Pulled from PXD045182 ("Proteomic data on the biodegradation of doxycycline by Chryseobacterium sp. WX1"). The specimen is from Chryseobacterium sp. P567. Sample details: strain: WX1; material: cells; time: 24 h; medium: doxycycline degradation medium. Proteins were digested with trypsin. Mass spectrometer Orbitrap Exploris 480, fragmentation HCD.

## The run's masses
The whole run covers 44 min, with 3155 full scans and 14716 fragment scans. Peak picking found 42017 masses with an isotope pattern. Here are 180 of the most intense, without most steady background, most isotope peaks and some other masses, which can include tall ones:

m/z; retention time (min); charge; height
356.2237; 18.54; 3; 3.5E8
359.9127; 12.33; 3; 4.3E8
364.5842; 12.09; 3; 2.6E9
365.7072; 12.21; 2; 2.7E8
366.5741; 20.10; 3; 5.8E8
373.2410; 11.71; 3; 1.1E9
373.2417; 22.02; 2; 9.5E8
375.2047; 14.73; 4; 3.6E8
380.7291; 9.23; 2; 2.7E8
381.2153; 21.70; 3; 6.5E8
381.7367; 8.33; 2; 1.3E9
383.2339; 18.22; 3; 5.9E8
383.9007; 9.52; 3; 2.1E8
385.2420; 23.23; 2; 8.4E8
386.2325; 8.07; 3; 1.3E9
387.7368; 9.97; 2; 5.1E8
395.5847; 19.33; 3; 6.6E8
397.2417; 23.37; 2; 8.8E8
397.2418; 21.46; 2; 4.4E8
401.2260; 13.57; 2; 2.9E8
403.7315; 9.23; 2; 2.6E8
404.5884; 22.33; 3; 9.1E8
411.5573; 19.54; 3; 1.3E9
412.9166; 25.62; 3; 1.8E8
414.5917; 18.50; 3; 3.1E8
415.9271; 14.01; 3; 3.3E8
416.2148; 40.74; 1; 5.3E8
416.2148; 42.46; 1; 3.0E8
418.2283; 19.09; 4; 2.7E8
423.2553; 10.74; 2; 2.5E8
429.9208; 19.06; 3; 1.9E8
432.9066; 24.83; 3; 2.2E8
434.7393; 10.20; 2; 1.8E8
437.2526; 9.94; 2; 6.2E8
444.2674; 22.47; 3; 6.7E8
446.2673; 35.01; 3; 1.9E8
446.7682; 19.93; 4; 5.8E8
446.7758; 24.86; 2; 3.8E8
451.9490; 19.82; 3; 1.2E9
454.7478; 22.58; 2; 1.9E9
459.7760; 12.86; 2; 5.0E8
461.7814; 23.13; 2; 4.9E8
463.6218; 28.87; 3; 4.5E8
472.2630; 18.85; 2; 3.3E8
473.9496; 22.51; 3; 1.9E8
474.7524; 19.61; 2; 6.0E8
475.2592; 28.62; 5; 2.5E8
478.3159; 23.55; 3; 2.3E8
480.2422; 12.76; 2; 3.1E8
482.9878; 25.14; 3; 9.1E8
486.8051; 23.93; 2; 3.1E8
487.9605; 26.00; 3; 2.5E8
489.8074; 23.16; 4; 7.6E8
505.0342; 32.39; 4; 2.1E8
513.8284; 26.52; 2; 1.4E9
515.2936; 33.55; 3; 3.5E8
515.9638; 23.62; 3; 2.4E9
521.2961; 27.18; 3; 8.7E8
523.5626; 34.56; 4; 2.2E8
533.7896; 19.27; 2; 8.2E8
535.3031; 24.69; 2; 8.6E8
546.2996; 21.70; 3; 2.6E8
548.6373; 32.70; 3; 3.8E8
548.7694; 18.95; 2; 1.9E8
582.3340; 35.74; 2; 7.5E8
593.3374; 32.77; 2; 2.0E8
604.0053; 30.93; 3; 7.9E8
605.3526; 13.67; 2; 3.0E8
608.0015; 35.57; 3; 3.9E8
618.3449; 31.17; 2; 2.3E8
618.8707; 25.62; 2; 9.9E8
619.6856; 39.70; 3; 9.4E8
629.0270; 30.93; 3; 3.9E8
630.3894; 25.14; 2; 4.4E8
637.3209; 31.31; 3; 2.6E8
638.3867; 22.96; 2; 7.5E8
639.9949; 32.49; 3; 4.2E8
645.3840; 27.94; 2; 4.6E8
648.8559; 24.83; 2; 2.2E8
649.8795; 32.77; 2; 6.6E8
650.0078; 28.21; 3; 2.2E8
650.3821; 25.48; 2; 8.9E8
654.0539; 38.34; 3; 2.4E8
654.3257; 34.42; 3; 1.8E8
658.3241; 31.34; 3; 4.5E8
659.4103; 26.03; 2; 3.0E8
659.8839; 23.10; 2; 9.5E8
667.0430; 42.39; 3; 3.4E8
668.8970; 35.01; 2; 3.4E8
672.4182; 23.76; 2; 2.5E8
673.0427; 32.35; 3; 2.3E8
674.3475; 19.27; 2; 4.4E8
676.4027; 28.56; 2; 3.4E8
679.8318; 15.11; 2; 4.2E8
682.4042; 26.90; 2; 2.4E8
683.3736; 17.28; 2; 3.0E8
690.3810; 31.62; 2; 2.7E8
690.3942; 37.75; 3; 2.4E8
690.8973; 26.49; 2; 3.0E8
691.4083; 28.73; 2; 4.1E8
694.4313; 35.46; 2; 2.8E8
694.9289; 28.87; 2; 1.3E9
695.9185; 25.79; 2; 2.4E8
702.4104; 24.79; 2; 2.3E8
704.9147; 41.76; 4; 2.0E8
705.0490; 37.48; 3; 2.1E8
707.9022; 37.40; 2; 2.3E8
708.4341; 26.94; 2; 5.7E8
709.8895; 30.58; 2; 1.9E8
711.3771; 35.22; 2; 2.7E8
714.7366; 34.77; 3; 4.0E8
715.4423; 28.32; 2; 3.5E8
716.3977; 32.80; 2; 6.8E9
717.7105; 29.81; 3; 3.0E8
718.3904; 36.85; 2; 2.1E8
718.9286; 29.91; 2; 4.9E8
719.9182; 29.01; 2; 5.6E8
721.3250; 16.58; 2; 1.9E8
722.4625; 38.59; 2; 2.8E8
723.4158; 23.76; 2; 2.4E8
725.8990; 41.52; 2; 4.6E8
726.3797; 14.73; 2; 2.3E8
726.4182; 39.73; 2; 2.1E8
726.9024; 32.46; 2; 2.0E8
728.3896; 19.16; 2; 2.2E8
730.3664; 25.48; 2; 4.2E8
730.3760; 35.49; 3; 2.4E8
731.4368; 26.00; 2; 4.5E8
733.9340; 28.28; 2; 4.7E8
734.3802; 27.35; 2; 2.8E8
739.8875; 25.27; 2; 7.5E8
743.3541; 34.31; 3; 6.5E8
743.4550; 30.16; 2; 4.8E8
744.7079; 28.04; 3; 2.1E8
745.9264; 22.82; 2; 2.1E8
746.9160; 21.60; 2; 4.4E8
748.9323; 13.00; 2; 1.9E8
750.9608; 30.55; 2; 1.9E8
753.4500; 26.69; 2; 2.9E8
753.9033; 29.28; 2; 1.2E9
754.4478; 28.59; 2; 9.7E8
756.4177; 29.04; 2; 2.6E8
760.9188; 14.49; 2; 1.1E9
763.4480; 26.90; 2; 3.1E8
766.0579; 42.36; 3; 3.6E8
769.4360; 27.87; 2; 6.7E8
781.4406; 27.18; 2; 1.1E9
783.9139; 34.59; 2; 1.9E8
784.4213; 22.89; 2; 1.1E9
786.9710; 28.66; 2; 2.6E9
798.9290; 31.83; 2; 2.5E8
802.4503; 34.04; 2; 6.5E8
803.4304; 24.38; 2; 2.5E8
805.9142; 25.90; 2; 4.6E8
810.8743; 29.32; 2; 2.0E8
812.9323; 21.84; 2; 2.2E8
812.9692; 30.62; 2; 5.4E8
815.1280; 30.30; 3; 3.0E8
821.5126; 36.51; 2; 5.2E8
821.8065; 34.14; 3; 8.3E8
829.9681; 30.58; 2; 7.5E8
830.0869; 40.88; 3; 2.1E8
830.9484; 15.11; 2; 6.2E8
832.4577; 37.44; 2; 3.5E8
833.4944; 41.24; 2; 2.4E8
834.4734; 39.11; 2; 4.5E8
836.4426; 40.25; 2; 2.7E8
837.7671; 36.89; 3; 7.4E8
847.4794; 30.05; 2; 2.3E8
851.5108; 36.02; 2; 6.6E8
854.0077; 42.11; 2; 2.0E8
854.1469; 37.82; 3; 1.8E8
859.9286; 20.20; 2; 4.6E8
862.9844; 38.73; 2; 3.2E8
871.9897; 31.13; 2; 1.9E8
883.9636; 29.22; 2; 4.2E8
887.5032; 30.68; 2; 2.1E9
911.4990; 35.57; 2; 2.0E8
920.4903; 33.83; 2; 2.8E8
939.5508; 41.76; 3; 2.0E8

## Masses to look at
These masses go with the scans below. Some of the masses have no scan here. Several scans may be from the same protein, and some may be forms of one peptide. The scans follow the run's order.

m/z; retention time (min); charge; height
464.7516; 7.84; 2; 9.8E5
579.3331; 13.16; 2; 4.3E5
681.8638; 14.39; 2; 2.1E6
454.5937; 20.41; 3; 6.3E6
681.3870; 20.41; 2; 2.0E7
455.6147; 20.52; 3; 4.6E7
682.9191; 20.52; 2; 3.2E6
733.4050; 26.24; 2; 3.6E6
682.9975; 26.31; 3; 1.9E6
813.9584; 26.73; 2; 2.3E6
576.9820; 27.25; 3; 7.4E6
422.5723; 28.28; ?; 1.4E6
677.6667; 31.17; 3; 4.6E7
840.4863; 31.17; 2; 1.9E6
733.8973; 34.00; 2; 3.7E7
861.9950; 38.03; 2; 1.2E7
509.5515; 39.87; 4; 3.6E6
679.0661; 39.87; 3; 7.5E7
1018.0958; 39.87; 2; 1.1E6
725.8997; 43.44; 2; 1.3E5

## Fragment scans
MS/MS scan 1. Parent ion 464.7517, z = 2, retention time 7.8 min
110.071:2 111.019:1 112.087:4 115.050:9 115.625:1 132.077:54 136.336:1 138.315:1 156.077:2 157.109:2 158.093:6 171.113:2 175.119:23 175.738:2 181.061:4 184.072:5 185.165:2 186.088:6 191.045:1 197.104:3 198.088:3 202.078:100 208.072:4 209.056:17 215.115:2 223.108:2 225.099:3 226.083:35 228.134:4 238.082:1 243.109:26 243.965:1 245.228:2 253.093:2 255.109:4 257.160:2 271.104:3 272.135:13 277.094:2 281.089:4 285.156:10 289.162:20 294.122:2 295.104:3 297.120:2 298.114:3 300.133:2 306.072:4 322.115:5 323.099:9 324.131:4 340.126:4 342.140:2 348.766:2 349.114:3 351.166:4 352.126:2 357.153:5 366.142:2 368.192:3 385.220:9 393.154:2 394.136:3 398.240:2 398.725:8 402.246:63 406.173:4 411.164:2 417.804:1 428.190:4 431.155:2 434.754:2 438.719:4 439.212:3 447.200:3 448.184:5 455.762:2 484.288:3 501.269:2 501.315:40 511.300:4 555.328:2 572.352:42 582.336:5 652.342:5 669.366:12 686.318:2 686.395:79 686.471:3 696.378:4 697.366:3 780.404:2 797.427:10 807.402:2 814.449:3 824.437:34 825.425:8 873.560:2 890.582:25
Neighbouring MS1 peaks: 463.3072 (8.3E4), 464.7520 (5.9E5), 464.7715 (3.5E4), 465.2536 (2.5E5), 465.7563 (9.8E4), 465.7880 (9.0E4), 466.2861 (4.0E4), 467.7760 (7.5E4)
Assignments: 175.119: y(1) +R, 289.162: y(2) +N, 402.246: y(3) +I, 501.315: y(4) +V, 572.352: y(5) +A, 686.395: y(6) +N, 814.449: y(7) +Q, 243.109: b(2) +NQ, 357.153: b(3) +N, 428.190: b(4) +A, 157.109: y(1)-H2O, 158.093: y(1)-NH3, 272.135: y(2)-NH3, 385.220: y(3)-NH3, 484.288: y(4)-NH3, 555.328: y(5)-NH3, 669.366: y(6)-NH3, 797.427: y(7)-NH3, 225.099: b(2)-H2O, 226.083: b(2)-NH3, 340.126: b(3)-NH3, 411.164: b(4)-NH3, 215.115: a(2), 171.113: internal AV, 186.088: internal NA, 228.134: internal IN, 285.156: internal NAV, 398.240: internal NAVI, 112.087: Imm-R-NH3
Proposed peptides: {"NQNAVINR": 0.99}

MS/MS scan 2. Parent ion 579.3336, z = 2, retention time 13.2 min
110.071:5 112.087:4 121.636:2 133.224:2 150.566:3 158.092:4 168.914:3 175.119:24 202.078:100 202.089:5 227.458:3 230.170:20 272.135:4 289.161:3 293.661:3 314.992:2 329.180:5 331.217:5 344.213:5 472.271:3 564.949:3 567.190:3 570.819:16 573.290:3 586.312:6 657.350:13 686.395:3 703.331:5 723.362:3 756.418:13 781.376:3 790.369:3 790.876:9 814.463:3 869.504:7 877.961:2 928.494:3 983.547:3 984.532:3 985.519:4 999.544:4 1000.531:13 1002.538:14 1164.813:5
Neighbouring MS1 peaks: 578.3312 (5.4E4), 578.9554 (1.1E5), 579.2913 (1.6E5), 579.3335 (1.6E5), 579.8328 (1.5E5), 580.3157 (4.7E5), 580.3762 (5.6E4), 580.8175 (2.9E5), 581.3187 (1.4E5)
Compared with scan 1, this peptide measures about 229.16 Da heavier. Recurring here: that scan's y(1), y(2) and y(6). Shifted by that mass: scan 1's b(2) to 472.271, b(3) to 586.312, b(4) to 657.350.
Assignments: 175.119: y(1) +R, 289.161: y(2) +N, 686.395: y(6), 344.213: b(1) +(tmt)-N, 472.271: b(2) +Q, 586.312: b(3) +N, 657.350: b(4) +A, 756.418: b(5) +V, 869.504: b(6) +I, 983.547: b(7) +N, 158.092: y(1)-NH3, 272.135: y(2)-NH3, 570.819: parent-NH3++, 112.087: Imm-R-NH3, 230.170: cleaved tag
Proposed peptides: {"(tmt)-NQNAVINR": 0.99}

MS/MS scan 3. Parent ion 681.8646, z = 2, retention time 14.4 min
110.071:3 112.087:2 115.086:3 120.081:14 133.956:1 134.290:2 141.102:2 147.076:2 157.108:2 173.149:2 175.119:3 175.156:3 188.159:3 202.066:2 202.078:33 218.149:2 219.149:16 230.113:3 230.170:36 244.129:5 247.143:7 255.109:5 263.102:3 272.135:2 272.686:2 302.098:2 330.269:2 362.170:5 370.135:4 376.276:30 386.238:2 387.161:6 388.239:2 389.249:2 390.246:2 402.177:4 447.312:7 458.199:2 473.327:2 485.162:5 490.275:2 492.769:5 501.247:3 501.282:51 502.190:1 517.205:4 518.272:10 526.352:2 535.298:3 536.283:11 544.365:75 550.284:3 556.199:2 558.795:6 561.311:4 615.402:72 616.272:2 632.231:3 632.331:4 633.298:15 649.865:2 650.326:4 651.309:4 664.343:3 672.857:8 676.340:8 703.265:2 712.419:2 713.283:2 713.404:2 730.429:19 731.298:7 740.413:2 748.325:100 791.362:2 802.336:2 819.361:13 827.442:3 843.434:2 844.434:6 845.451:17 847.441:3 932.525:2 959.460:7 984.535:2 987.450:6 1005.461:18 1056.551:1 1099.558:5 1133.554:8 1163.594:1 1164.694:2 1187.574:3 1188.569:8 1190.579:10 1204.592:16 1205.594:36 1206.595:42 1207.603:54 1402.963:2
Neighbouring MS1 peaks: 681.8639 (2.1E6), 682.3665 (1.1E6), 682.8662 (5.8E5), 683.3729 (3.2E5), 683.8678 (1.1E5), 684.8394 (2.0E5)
Assignments: 376.276: y(1) +K(tmt), 447.312: y(2) +A, 544.365: y(3) +P, 615.402: y(4) +A, 730.429: y(5) +D, 845.451: y(6) +D, 501.282: y(7)++ +R, 558.795: y(8)++ +D, 632.331: y(9)++ +F, 247.143: b(2) +VF, 362.170: b(3) +D, 518.272: b(4) +R, 633.298: b(5) +D, 748.325: b(6) +D, 819.361: b(7) +A, 987.450: b(9) +PA, 526.352: y(3)-H2O, 712.419: y(5)-H2O, 713.404: y(5)-NH3, 827.442: y(6)-H2O, 984.535: y(7)-NH3, 492.769: y(7)-NH3++, 1099.558: y(8)-NH3, 550.284: y(8)-NH3++, 501.247: b(4)-NH3, 616.272: b(5)-NH3, 731.298: b(6)-NH3, 802.336: b(7)-NH3, 219.149: a(2), 490.275: a(4), 791.362: a(7), 959.460: a(9), 672.857: parent-H2O++, 263.102: internal FD, 272.135: internal DR, 302.098: internal DDA, 387.161: internal DRD, 458.199: internal RDDA, 502.190: internal DRDD, 112.087: Imm-R-NH3, 120.081: Imm-F, 230.170: cleaved tag
Proposed peptides: {"VFDRDDAPAK(tmt)": 0.99}

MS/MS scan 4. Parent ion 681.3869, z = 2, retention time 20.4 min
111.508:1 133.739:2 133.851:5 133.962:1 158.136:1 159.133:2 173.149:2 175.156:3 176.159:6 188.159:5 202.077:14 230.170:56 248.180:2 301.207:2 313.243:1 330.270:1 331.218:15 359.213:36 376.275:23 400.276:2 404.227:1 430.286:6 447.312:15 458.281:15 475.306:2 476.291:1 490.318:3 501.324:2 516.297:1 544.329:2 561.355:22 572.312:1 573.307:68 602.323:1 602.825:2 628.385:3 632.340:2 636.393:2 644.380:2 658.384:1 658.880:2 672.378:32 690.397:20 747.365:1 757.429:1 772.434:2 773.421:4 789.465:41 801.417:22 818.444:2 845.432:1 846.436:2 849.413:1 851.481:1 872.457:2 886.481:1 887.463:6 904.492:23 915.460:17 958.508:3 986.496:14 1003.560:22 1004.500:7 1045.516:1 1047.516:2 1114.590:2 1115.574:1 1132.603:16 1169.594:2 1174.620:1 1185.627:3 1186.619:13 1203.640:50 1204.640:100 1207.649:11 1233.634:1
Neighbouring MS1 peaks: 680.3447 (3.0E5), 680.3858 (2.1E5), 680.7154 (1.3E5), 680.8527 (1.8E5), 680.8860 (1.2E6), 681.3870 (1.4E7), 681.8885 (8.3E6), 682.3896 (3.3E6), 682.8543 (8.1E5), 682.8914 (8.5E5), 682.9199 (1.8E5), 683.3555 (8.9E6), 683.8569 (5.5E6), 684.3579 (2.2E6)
Assignments: 376.275: y(1) +K(tmt), 447.312: y(2) +A, 561.355: y(3) +N, 690.397: y(4) +E, 789.465: y(5) +V, 904.492: y(6) +D, 1003.560: y(7) +V, 359.213: b(1) +(tmt)-E, 458.281: b(2) +V, 573.307: b(3) +D, 672.378: b(4) +V, 801.417: b(5) +E, 915.460: b(6) +N, 986.496: b(7) +A, 544.329: y(3)-NH3, 772.434: y(5)-NH3, 886.481: y(6)-H2O, 887.463: y(6)-NH3, 331.218: a(1), 430.286: a(2), 644.380: a(4), 773.421: a(5), 958.508: a(7), 230.170: cleaved tag
Proposed peptides: {"(tmt)-EVDVENAK(tmt)": 0.99}

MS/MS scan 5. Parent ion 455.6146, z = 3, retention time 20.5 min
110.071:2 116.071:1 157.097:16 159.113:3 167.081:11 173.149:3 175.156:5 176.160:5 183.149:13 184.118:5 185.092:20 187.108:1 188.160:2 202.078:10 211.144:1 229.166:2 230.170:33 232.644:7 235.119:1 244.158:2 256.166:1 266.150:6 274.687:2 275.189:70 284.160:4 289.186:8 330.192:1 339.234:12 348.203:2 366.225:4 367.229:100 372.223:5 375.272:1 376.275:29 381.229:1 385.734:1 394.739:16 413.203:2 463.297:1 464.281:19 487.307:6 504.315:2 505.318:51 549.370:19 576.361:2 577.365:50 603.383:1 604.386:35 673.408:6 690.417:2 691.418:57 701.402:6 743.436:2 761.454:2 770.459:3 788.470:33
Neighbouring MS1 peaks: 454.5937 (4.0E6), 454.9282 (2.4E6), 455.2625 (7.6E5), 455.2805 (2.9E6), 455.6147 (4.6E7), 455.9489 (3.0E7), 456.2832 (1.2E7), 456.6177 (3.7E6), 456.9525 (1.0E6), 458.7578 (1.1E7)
Assignments: 376.275: y(1) +K(tmt), 505.318: y(2) +E, 604.386: y(3) +V, 691.418: y(4) +S, 788.470: y(5) +P, 394.739: y(5)++, 367.229: b(1) +(tmt)-H, 184.118: b(1)++, 464.281: b(2) +P, 232.644: b(2)++, 577.365: b(3) +L, 289.186: b(3)++, 761.454: b(5) +PS, 381.229: b(5)++, 487.307: y(2)-H2O, 244.158: y(2)-H2O++, 673.408: y(4)-H2O, 770.459: y(5)-H2O, 385.734: y(5)-H2O++, 743.436: b(5)-H2O, 372.223: b(5)-H2O++, 339.234: a(1), 549.370: a(3), 157.097: internal PS-CO, 159.113: internal SV-CO, 167.081: internal PS-H2O, 183.149: internal PL-CO, 185.092: internal PS, 187.108: internal SV, 211.144: internal PL, 266.150: internal PSV-H2O, 284.160: internal PSV, 413.203: internal PSVE, 110.071: Imm-H, 230.170: cleaved tag
Proposed peptides: {"(tmt)-HPLPSVEK(tmt)": 0.99}

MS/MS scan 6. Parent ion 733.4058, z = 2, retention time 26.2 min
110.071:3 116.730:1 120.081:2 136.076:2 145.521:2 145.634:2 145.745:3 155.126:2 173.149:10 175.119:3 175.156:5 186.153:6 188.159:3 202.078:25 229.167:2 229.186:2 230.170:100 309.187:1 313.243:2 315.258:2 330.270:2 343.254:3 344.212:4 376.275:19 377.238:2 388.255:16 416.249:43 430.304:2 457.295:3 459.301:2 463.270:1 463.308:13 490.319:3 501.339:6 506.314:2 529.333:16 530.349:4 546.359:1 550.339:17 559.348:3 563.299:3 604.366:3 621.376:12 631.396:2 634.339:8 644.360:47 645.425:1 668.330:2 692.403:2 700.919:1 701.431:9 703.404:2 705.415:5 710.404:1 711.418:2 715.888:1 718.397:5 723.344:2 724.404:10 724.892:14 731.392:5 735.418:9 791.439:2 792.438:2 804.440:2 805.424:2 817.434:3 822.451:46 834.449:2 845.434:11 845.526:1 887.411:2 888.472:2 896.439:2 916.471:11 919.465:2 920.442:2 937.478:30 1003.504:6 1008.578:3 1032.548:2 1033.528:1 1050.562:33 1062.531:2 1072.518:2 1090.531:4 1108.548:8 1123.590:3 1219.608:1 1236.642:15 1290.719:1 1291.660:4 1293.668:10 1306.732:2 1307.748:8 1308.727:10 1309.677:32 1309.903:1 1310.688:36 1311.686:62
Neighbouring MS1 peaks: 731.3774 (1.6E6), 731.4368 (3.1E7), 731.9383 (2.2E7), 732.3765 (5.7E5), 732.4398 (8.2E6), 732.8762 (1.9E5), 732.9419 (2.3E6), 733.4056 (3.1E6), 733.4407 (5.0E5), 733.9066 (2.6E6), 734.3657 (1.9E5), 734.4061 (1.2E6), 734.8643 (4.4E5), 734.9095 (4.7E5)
Assignments: 376.275: y(1) +K(tmt), 463.308: y(2) +S, 550.339: y(3) +S, 621.376: y(4) +A, 735.418: y(5) +N, 822.451: y(6) +S, 937.478: y(7) +D, 1050.562: y(8) +I, 416.249: b(1) +(tmt)-W, 529.333: b(2) +I, 644.360: b(3) +D, 731.392: b(4) +S, 845.434: b(5) +N, 916.471: b(6) +A, 1003.504: b(7) +S, 1090.531: b(8) +S, 718.397: y(5)-NH3, 804.440: y(6)-H2O, 805.424: y(6)-NH3, 919.465: y(7)-H2O, 1032.548: y(8)-H2O, 1033.528: y(8)-NH3, 1072.518: b(8)-H2O, 388.255: a(1), 501.339: a(2), 817.434: a(5), 888.472: a(6), 724.404: parent-H2O++, 724.892: parent-NH3++, 230.170: cleaved tag
Proposed peptides: {"(tmt)-WIDSNASSK(tmt)": 0.99}

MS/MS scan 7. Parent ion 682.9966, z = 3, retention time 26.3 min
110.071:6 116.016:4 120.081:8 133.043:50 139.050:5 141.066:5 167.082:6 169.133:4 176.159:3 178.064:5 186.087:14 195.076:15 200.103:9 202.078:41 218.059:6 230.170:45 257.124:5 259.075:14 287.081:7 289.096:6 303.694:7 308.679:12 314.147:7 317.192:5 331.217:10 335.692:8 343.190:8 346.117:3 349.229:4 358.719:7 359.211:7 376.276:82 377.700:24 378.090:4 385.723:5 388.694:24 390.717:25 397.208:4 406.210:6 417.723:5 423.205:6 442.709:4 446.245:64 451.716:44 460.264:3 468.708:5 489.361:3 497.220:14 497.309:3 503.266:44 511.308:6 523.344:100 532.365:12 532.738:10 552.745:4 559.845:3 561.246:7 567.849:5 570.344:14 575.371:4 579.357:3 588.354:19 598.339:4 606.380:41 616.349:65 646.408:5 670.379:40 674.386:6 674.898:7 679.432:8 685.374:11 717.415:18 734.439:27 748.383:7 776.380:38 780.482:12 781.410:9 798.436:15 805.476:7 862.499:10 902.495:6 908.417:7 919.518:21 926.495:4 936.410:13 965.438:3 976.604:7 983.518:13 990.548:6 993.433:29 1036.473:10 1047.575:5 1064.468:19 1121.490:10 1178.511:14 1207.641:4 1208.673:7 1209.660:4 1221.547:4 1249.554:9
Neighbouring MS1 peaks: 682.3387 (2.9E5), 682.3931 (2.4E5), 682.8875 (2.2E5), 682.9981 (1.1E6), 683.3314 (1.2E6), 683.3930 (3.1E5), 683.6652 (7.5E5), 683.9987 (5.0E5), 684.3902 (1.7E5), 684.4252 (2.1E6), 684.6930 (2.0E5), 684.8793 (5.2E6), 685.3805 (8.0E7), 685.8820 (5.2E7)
Assignments: 376.276: y(1) +K(tmt), 523.344: y(2) +F, 670.379: y(3) +M(ox), 335.692: y(3)++, 798.436: y(4) +Q, 926.495: y(6) +GA, 983.518: y(7) +G, 331.217: b(1) +(tmt)-T, 446.245: b(2) +N(deam), 503.266: b(3) +G, 616.349: b(4) +L, 776.380: b(5) +C(cam), 936.410: b(6) +C(cam), 993.433: b(7) +G, 1064.468: b(8) +A, 1121.490: b(9) +G, 1178.511: b(10) +G, 1249.554: b(11) +A, 606.380: y(3)-CH4SO, 303.694: y(3)-CH4SO++, 734.439: y(4)-CH4SO, 781.410: y(4)-NH3, 805.476: y(5)-CH4SO, 862.499: y(6)-CH4SO, 919.518: y(7)-CH4SO, 1047.575: y(9)-CH4SO, 598.339: b(4)-H2O, 588.354: a(4), 748.383: a(5), 908.417: a(6), 965.438: a(7), 1036.473: a(8), 1221.547: a(11), 186.087: internal GAG, 200.103: internal AQ, 218.059: internal C(cam)G, 257.124: internal GAQ, 289.096: internal C(cam)GA, 314.147: internal GGAQ, 346.117: internal C(cam)GAG, 378.090: internal C(cam)C(cam)G, 120.081: Imm-F, 133.043: Imm-C(cam), 230.170: cleaved tag
Proposed peptides: {"(tmt)-TN(deam)GLC(cam)C(cam)GAGGAQM(ox)FK(tmt)": 0.99}

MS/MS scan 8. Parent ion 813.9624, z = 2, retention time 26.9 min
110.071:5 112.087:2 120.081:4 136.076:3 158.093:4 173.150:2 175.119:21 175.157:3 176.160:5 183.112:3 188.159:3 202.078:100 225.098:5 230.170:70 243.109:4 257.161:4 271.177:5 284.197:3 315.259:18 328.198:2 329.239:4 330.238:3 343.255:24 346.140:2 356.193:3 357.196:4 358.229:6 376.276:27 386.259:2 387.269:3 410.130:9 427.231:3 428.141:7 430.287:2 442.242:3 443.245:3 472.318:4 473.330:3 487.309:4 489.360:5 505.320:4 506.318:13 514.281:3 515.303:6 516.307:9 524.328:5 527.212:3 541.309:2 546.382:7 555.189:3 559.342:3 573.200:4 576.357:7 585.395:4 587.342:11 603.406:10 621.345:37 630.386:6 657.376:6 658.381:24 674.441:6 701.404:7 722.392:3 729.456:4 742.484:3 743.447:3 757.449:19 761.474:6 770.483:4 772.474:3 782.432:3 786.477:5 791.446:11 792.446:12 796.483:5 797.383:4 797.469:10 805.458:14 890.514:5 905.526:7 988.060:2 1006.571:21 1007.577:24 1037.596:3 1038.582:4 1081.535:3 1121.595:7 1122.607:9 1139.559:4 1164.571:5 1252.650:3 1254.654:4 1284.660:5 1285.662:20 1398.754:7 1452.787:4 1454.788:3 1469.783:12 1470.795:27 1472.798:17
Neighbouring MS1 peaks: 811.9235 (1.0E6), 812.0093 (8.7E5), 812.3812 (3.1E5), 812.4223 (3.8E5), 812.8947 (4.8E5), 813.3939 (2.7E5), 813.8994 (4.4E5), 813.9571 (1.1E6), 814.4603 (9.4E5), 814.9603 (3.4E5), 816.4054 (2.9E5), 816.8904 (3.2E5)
Assignments: 376.276: y(1) +K(tmt), 489.360: y(2) +L, 546.382: y(3) +G, 603.406: y(4) +G, 674.441: y(5) +A, 761.474: y(6) +S, 905.526: y(8) +GS, 1006.571: y(9) +T, 1121.595: y(10) +N(deam), 1284.660: y(11) +Y, 343.255: b(1) +(tmt)-I, 506.318: b(2) +Y, 621.345: b(3) +N(deam), 722.392: b(4) +T, 1081.535: b(9), 585.395: y(4)-H2O, 315.259: a(1), 136.076: Imm-Y, 230.170: cleaved tag, 1007.577: y(9) M+1, 1122.607: y(10) M+1
Proposed peptides: {"(tmt)-IYN(deam)TGSSAGGLK(tmt)": 0.99}

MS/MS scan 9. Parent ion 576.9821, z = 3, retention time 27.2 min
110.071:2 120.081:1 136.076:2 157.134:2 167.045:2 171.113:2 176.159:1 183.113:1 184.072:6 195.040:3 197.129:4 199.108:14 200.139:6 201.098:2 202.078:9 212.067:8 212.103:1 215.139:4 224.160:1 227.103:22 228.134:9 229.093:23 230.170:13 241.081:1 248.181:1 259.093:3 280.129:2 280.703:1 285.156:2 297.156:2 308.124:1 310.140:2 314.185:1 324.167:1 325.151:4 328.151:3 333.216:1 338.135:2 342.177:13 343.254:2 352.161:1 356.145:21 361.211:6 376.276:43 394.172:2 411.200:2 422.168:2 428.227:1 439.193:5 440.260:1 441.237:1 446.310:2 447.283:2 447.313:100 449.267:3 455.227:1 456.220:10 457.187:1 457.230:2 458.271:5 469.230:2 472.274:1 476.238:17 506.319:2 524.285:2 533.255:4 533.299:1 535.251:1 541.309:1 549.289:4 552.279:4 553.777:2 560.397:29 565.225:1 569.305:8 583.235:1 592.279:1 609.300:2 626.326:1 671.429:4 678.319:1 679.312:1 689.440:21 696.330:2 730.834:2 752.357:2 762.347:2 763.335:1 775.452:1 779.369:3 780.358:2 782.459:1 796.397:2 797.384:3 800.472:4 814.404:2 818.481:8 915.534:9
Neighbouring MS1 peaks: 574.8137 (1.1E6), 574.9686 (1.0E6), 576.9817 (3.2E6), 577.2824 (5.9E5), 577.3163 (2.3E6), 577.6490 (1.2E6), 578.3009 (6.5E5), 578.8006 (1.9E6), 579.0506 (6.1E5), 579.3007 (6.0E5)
Assignments: 376.276: y(1) +K(tmt), 447.313: y(2) +A, 224.160: y(2)++, 560.397: y(3) +I, 280.703: y(3)++, 689.440: y(4) +E, 818.481: y(5) +E, 915.534: y(6) +P, 458.271: y(6)++, 229.093: b(2) +NN, 342.177: b(3) +L, 456.220: b(4) +N, 569.305: b(5) +L, 626.326: b(6) +G, 814.404: b(8) +ST, 671.429: y(4)-H2O, 800.472: y(5)-H2O, 449.267: y(6)-H2O++, 212.067: b(2)-NH3, 324.167: b(3)-H2O, 325.151: b(3)-NH3, 439.193: b(4)-NH3, 552.279: b(5)-NH3, 609.300: b(6)-NH3, 696.330: b(7)-NH3, 796.397: b(8)-H2O, 797.384: b(8)-NH3, 201.098: a(2), 314.185: a(3), 428.227: a(4), 541.309: a(5), 171.113: internal LG, 199.108: internal TP, 200.139: internal NL-CO, 227.103: internal PE, 228.134: internal NL, 241.081: internal EE-H2O, 259.093: internal EE, 285.156: internal NLG, 310.140: internal TPE-H2O, 328.151: internal TPE, 338.135: internal PEE-H2O, 356.145: internal PEE, 469.230: internal PEEI, 230.170: cleaved tag
Proposed peptides: {"NNLNLGSTPEEIAK(tmt)": 0.99}

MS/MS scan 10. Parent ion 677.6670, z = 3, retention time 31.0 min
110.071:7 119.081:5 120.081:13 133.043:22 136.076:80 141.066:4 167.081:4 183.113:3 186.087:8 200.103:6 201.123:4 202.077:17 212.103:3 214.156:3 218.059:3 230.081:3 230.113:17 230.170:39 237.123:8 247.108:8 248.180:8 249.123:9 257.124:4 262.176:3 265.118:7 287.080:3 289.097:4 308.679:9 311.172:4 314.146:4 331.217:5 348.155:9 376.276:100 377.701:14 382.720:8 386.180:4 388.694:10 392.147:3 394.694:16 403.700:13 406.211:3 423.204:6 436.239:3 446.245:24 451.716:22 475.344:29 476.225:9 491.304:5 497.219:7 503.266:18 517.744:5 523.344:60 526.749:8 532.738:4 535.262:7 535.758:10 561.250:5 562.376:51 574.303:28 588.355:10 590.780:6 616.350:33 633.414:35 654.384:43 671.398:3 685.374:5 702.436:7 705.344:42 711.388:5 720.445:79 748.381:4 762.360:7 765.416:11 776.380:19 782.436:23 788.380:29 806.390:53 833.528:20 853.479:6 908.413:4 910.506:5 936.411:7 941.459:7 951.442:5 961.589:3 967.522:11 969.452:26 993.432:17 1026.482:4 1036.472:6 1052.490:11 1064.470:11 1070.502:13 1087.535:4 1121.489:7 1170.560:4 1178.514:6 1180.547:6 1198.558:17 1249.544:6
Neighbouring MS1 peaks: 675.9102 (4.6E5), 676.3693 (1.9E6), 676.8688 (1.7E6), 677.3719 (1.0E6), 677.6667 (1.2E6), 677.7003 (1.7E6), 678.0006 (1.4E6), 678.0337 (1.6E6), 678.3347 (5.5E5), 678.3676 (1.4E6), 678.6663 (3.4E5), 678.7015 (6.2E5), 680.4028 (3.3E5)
Relative to scan 7, this peptide measures about 15.99 Da lighter. The peaks in common include that scan's b(6), b(7), b(8), b(9), b(10), b(11), y(1) and y(2). Moved by the same mass: scan 7's y(3) to 654.384, y(4) to 782.436, y(6) to 910.506, y(7) to 967.522.
Assignments: 376.276: y(1) +K(tmt), 523.344: y(2) +F, 262.176: y(2)++, 654.384: y(3) +M, 782.436: y(4) +Q, 853.479: y(5) +A, 910.506: y(6) +G, 967.522: y(7) +G, 331.217: b(1) +(tmt)-T, 446.245: b(2) +N(deam), 503.266: b(3) +G, 616.350: b(4) +L, 776.380: b(5) +C(cam), 936.411: b(6) +C(cam), 993.432: b(7) +G, 1064.470: b(8) +A, 1121.489: b(9) +G, 1178.514: b(10) +G, 1249.544: b(11) +A, 765.416: y(4)-NH3, 588.355: a(4), 748.381: a(5), 908.413: a(6), 1036.472: a(8), 186.087: internal GAG, 257.124: internal GAQ, 289.097: internal C(cam)GA, 314.146: internal GGAQ, 120.081: Imm-F, 133.043: Imm-C(cam), 230.170: cleaved tag
Proposed peptides: {"(tmt)-TN(deam)GLC(cam)C(cam)GAGGAQMFK(tmt)": 0.99}

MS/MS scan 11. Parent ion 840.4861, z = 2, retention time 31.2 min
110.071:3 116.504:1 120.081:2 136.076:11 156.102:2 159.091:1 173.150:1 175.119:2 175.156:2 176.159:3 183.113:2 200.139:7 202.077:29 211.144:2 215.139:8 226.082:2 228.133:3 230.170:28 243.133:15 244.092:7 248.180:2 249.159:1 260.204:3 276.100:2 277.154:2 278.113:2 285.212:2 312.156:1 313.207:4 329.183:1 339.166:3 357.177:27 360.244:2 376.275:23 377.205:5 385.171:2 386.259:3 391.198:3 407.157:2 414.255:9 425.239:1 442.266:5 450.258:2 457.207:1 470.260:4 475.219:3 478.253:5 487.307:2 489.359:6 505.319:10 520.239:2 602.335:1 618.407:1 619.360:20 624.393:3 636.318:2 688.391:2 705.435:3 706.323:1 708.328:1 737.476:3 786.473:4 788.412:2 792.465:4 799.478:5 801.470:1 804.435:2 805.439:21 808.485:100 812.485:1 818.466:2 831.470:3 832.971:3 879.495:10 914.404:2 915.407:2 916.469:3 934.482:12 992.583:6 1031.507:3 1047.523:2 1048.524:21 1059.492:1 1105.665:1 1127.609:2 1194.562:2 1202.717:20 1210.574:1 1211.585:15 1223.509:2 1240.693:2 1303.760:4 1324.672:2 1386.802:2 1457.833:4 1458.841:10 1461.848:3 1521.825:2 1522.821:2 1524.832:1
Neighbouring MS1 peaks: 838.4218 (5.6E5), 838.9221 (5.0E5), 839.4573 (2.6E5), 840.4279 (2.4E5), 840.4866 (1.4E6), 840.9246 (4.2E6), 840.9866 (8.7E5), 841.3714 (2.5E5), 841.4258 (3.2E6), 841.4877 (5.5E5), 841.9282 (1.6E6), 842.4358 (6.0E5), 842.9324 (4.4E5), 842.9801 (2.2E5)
Assignments: 376.275: y(1) +K(tmt), 489.359: y(2) +L, 618.407: y(3) +E, 705.435: y(4) +S, 792.465: y(5) +S, 879.495: y(6) +S, 992.583: y(7) +I, 1105.665: y(8) +I, 1202.717: y(9) +P, 1303.760: y(10) +T, 377.205: b(1) +(tmt)-M(ox), 478.253: b(2) +T, 688.391: b(4) +PI, 801.470: b(5) +I, 414.255: b(2)-CH4SO, 624.393: b(4)-CH4SO, 737.476: b(5)-CH4SO, 1127.609: b(9)-CH4SO, 1240.693: b(10)-CH4SO, 450.258: a(2), 808.485: parent-CH4SO++, 230.170: cleaved tag
Proposed peptides: {"(tmt)-M(ox)TPIISSSELK(tmt)": 0.99}

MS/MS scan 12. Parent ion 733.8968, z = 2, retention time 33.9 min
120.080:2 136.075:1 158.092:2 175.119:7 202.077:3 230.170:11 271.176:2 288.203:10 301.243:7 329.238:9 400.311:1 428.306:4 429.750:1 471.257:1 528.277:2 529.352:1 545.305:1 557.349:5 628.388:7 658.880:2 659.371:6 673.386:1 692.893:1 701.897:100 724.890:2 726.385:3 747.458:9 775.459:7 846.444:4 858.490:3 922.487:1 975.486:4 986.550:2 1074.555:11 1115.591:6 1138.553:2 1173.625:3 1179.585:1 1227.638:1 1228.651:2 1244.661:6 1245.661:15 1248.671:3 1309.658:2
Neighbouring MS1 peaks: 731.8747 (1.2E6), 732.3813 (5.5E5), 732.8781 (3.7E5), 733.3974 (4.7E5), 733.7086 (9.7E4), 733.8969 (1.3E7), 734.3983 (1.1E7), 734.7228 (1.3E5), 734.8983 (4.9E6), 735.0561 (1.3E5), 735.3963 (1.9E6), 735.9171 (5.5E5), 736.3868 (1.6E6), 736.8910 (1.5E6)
Assignments: 175.119: y(1) +R, 288.203: y(2) +I, 545.305: y(4) +QE, 1138.553: y(9), 329.238: b(1) +(tmt)-V, 428.306: b(2) +V, 557.349: b(3) +E, 628.388: b(4) +A, 775.459: b(5) +F, 922.487: b(6) +M(ox), 1179.585: b(8) +QE, 158.092: y(1)-NH3, 271.176: y(2)-NH3, 528.277: y(4)-NH3, 846.444: y(7)-CH4SO, 975.486: y(8)-CH4SO, 1074.555: y(9)-CH4SO, 858.490: b(6)-CH4SO, 986.550: b(7)-CH4SO, 1115.591: b(8)-CH4SO, 301.243: a(1), 400.311: a(2), 529.352: a(3), 747.458: a(5), 701.897: parent-CH4SO++, 724.890: parent-H2O++, 120.080: Imm-F, 230.170: cleaved tag
Proposed peptides: {"(tmt)-VVEAFM(ox)QEIR": 0.99}

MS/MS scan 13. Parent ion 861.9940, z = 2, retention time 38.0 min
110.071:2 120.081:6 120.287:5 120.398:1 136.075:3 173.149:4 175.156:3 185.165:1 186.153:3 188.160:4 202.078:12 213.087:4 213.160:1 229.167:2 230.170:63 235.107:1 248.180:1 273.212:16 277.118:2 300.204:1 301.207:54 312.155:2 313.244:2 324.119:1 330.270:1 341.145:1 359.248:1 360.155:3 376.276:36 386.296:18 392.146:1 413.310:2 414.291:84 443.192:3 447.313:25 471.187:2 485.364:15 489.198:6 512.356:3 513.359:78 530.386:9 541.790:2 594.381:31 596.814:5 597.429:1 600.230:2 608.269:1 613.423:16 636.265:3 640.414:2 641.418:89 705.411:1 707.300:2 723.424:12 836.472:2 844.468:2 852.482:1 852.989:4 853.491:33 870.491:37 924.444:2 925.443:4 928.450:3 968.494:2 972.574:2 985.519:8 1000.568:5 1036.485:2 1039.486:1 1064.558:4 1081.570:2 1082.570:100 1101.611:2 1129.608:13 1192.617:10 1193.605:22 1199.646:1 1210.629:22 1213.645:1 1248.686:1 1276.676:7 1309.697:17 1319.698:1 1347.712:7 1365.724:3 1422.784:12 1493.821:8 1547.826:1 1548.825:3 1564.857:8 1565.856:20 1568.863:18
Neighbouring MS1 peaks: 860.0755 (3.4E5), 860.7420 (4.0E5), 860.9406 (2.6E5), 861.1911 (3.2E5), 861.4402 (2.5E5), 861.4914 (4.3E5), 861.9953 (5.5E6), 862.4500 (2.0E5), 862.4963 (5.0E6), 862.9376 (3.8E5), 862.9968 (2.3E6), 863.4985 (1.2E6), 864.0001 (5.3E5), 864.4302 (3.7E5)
Assignments: 376.276: y(1) +K(tmt), 447.313: y(2) +A, 594.381: y(3) +F, 723.424: y(4) +E, 870.491: y(5) +F, 985.519: y(6) +D, 1082.570: y(7) +P, 541.790: y(7)++, 1210.629: y(8) +Q, 1309.697: y(9) +V, 1422.784: y(10) +L, 301.207: b(1) +(tmt)-A, 414.291: b(2) +L, 513.359: b(3) +V, 641.418: b(4) +Q, 853.491: b(6) +PD, 1000.568: b(7) +F, 1129.608: b(8) +E, 1276.676: b(9) +F, 1347.712: b(10) +A, 359.248: y(1)-NH3, 705.411: y(4)-H2O, 852.482: y(5)-H2O, 968.494: y(6)-NH3, 1064.558: y(7)-H2O, 1192.617: y(8)-H2O, 1193.605: y(8)-NH3, 596.814: y(8)-H2O++, 836.472: b(6)-NH3, 273.212: a(1), 386.296: a(2), 485.364: a(3), 613.423: a(4), 972.574: a(7), 1101.611: a(8), 1248.686: a(9), 852.989: parent-H2O++, 185.165: internal LV-CO, 213.087: internal PD, 213.160: internal LV, 277.118: internal FE, 341.145: internal QPD, 360.155: internal PDF, 392.146: internal DFE, 489.198: internal PDFE, 636.265: internal PDFEF, 707.300: internal PDFEFA, 120.081: Imm-F, 230.170: cleaved tag
Proposed peptides: {"(tmt)-ALVQPDFEFAK(tmt)": 0.99}

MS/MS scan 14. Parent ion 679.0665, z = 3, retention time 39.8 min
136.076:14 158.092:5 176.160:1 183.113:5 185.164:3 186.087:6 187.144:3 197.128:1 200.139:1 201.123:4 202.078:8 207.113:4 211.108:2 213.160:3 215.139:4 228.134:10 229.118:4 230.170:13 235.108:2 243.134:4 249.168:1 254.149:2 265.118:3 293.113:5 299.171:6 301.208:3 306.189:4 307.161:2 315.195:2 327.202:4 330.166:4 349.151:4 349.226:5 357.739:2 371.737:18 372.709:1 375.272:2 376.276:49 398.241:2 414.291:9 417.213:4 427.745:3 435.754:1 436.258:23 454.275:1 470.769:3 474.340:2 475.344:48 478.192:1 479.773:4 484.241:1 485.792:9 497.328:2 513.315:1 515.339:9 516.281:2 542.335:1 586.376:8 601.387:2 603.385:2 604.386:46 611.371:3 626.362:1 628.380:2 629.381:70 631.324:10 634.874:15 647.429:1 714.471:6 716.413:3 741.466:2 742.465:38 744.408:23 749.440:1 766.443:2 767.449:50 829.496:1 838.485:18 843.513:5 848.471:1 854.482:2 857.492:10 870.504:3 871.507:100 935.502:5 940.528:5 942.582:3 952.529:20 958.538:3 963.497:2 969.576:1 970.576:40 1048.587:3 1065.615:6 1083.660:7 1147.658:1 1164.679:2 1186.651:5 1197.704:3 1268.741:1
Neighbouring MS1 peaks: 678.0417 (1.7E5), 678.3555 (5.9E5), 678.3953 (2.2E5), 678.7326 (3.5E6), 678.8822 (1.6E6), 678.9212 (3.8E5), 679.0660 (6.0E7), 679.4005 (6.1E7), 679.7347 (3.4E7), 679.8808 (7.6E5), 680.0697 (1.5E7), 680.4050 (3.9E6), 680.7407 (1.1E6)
Assignments: 376.276: y(1) +K(tmt), 475.344: y(2) +V, 604.386: y(3) +E, 767.449: y(4) +Y, 838.485: y(5) +A, 952.529: y(6) +N, 1065.615: y(7) +L, 1164.679: y(8) +V, 301.208: b(1) +(tmt)-A, 414.291: b(2) +L, 515.339: b(3) +T, 629.381: b(4) +N, 742.465: b(5) +I, 871.507: b(6) +E, 970.576: b(7) +V, 1083.660: b(8) +L, 1197.704: b(9) +N, 1268.741: b(10) +A, 586.376: y(3)-H2O, 749.440: y(4)-H2O, 935.502: y(6)-NH3, 1048.587: y(7)-NH3, 1147.658: y(8)-NH3, 497.328: b(3)-H2O, 611.371: b(4)-H2O, 854.482: b(6)-NH3, 601.387: a(4), 714.471: a(5), 843.513: a(6), 942.582: a(7), 158.092: internal NA-CO, 185.164: internal VL-CO, 186.087: internal NA, 187.144: internal LT-CO, 197.128: internal LT-H2O, 200.139: internal NI-CO, 201.123: internal EV-CO, 207.113: internal AY-CO, 211.108: internal EV-H2O, 213.160: internal VL, 215.139: internal LT, 228.134: internal NI, 229.118: internal EV, 235.108: internal AY, 243.134: internal IE, 265.118: internal YE-CO, 293.113: internal YE, 299.171: internal LNA, 327.202: internal VLN, 349.151: internal NAY, 398.241: internal VLNA, 478.192: internal NAYE, 136.076: Imm-Y, 230.170: cleaved tag
Proposed peptides: {"(tmt)-ALTNIEVLNAYEVK(tmt)": 0.99}

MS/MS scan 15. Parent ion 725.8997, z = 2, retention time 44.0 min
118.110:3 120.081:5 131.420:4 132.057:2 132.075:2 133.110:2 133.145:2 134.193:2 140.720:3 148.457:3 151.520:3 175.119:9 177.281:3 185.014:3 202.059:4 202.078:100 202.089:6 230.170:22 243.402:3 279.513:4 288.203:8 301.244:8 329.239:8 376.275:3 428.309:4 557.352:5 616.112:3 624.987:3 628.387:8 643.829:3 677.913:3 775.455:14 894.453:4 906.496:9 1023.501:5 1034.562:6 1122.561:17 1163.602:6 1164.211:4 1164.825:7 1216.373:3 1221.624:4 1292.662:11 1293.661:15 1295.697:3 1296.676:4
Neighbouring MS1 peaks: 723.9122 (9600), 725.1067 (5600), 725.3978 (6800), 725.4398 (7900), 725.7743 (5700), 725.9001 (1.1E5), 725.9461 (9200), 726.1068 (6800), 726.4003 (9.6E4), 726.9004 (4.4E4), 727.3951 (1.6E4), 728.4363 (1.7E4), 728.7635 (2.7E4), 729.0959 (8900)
Relative to scan 12, the neutral mass is about 15.99 Da lighter. Recurring here: scan 12's b(1), b(2), b(3), b(4), b(5), y(1) and y(2). Moved by the same mass: that scan's b(6) to 906.496, b(8) to 1163.602, y(9) to 1122.561.
Assignments: 175.119: y(1) +R, 288.203: y(2) +I, 894.453: y(7), 1023.501: y(8) +E, 1122.561: y(9) +V, 329.239: b(1) +(tmt)-V, 428.309: b(2) +V, 557.352: b(3) +E, 628.387: b(4) +A, 775.455: b(5) +F, 906.496: b(6) +M, 1034.562: b(7) +Q, 1163.602: b(8) +E, 301.244: a(1), 120.081: Imm-F, 230.170: cleaved tag
Proposed peptides: {"(tmt)-VVEAFMQEIR": 0.99}

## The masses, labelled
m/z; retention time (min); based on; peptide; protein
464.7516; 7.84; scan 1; NQNAVINR; oxoglutarate dehydrogenase (succinyl-transferring) (A0A411DKZ5)
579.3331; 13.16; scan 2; (tmt)-NQNAVINR; oxoglutarate dehydrogenase (succinyl-transferring) (A0A411DKZ5)
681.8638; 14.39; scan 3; VFDRDDAPAK(tmt); oxoglutarate dehydrogenase (succinyl-transferring) (A0A411DKZ5)
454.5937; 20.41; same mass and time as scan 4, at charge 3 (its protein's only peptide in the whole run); (tmt)-EVDVENAK(tmt); HlyD family secretion protein (A0A411DIT9) (rests on one peptide)
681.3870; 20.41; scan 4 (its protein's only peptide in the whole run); (tmt)-EVDVENAK(tmt); HlyD family secretion protein (A0A411DIT9) (rests on one peptide)
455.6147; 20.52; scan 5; (tmt)-HPLPSVEK(tmt); Sulfurtransferase (A0A411DRU8)
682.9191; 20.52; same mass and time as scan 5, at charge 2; (tmt)-HPLPSVEK(tmt); Sulfurtransferase (A0A411DRU8)
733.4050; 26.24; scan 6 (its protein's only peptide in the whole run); (tmt)-WIDSNASSK(tmt); Uncharacterized protein (A0AAD0YW11) (rests on one peptide)
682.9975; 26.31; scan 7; (tmt)-TN(deam)GLC(cam)C(cam)GAGGAQM(ox)FK(tmt); (Fe-S)-binding protein (A0A1Z3W5K4)
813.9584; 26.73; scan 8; (tmt)-IYN(deam)TGSSAGGLK(tmt); Long-chain fatty acid--CoA ligase (A0A411DLF2)
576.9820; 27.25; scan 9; NNLNLGSTPEEIAK(tmt); Long-chain fatty acid--CoA ligase (A0A411DLF2)
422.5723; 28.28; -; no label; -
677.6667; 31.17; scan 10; (tmt)-TN(deam)GLC(cam)C(cam)GAGGAQMFK(tmt); (Fe-S)-binding protein (A0A1Z3W5K4)
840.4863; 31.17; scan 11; (tmt)-M(ox)TPIISSSELK(tmt); Sulfurtransferase (A0A411DRU8)
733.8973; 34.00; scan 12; (tmt)-VVEAFM(ox)QEIR; DNA-binding protein (A0A0N0ZTD9)
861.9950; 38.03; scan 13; (tmt)-ALVQPDFEFAK(tmt); Long-chain fatty acid--CoA ligase (A0A411DLF2)
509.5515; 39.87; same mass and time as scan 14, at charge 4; (tmt)-ALTNIEVLNAYEVK(tmt); (Fe-S)-binding protein (A0A1Z3W5K4)
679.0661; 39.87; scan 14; (tmt)-ALTNIEVLNAYEVK(tmt); (Fe-S)-binding protein (A0A1Z3W5K4)
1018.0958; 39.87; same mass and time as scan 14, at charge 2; (tmt)-ALTNIEVLNAYEVK(tmt); (Fe-S)-binding protein (A0A1Z3W5K4)
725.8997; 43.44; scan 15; (tmt)-VVEAFMQEIR; DNA-binding protein (A0A0N0ZTD9)

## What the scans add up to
- Scans 1, 2 and 3: 2 peptides of oxoglutarate dehydrogenase (succinyl-transferring) (EU348_07545, A0A411DKZ5, Chryseobacterium indologenes). These scans cover residues 916-933 of its 938 residues.
- Scans 5 and 11: 2 peptides of Sulfurtransferase (EU348_18675, A0A411DRU8, Chryseobacterium indologenes). These scans cover residues 1-11 and 63-70 of its 278 residues.
- Scans 7, 10 and 14: 2 peptides of (Fe-S)-binding protein (EG352_13750, A0A1Z3W5K4, Chryseobacterium indologenes). These scans cover residues 79-92 and 183-197 of its 261 residues.
- Scans 8, 9 and 13: 3 peptides of Long-chain fatty acid--CoA ligase (EU348_08450, A0A411DLF2, Chryseobacterium indologenes). These scans cover residues 281-292, 494-504 and 510-523 of its 592 residues.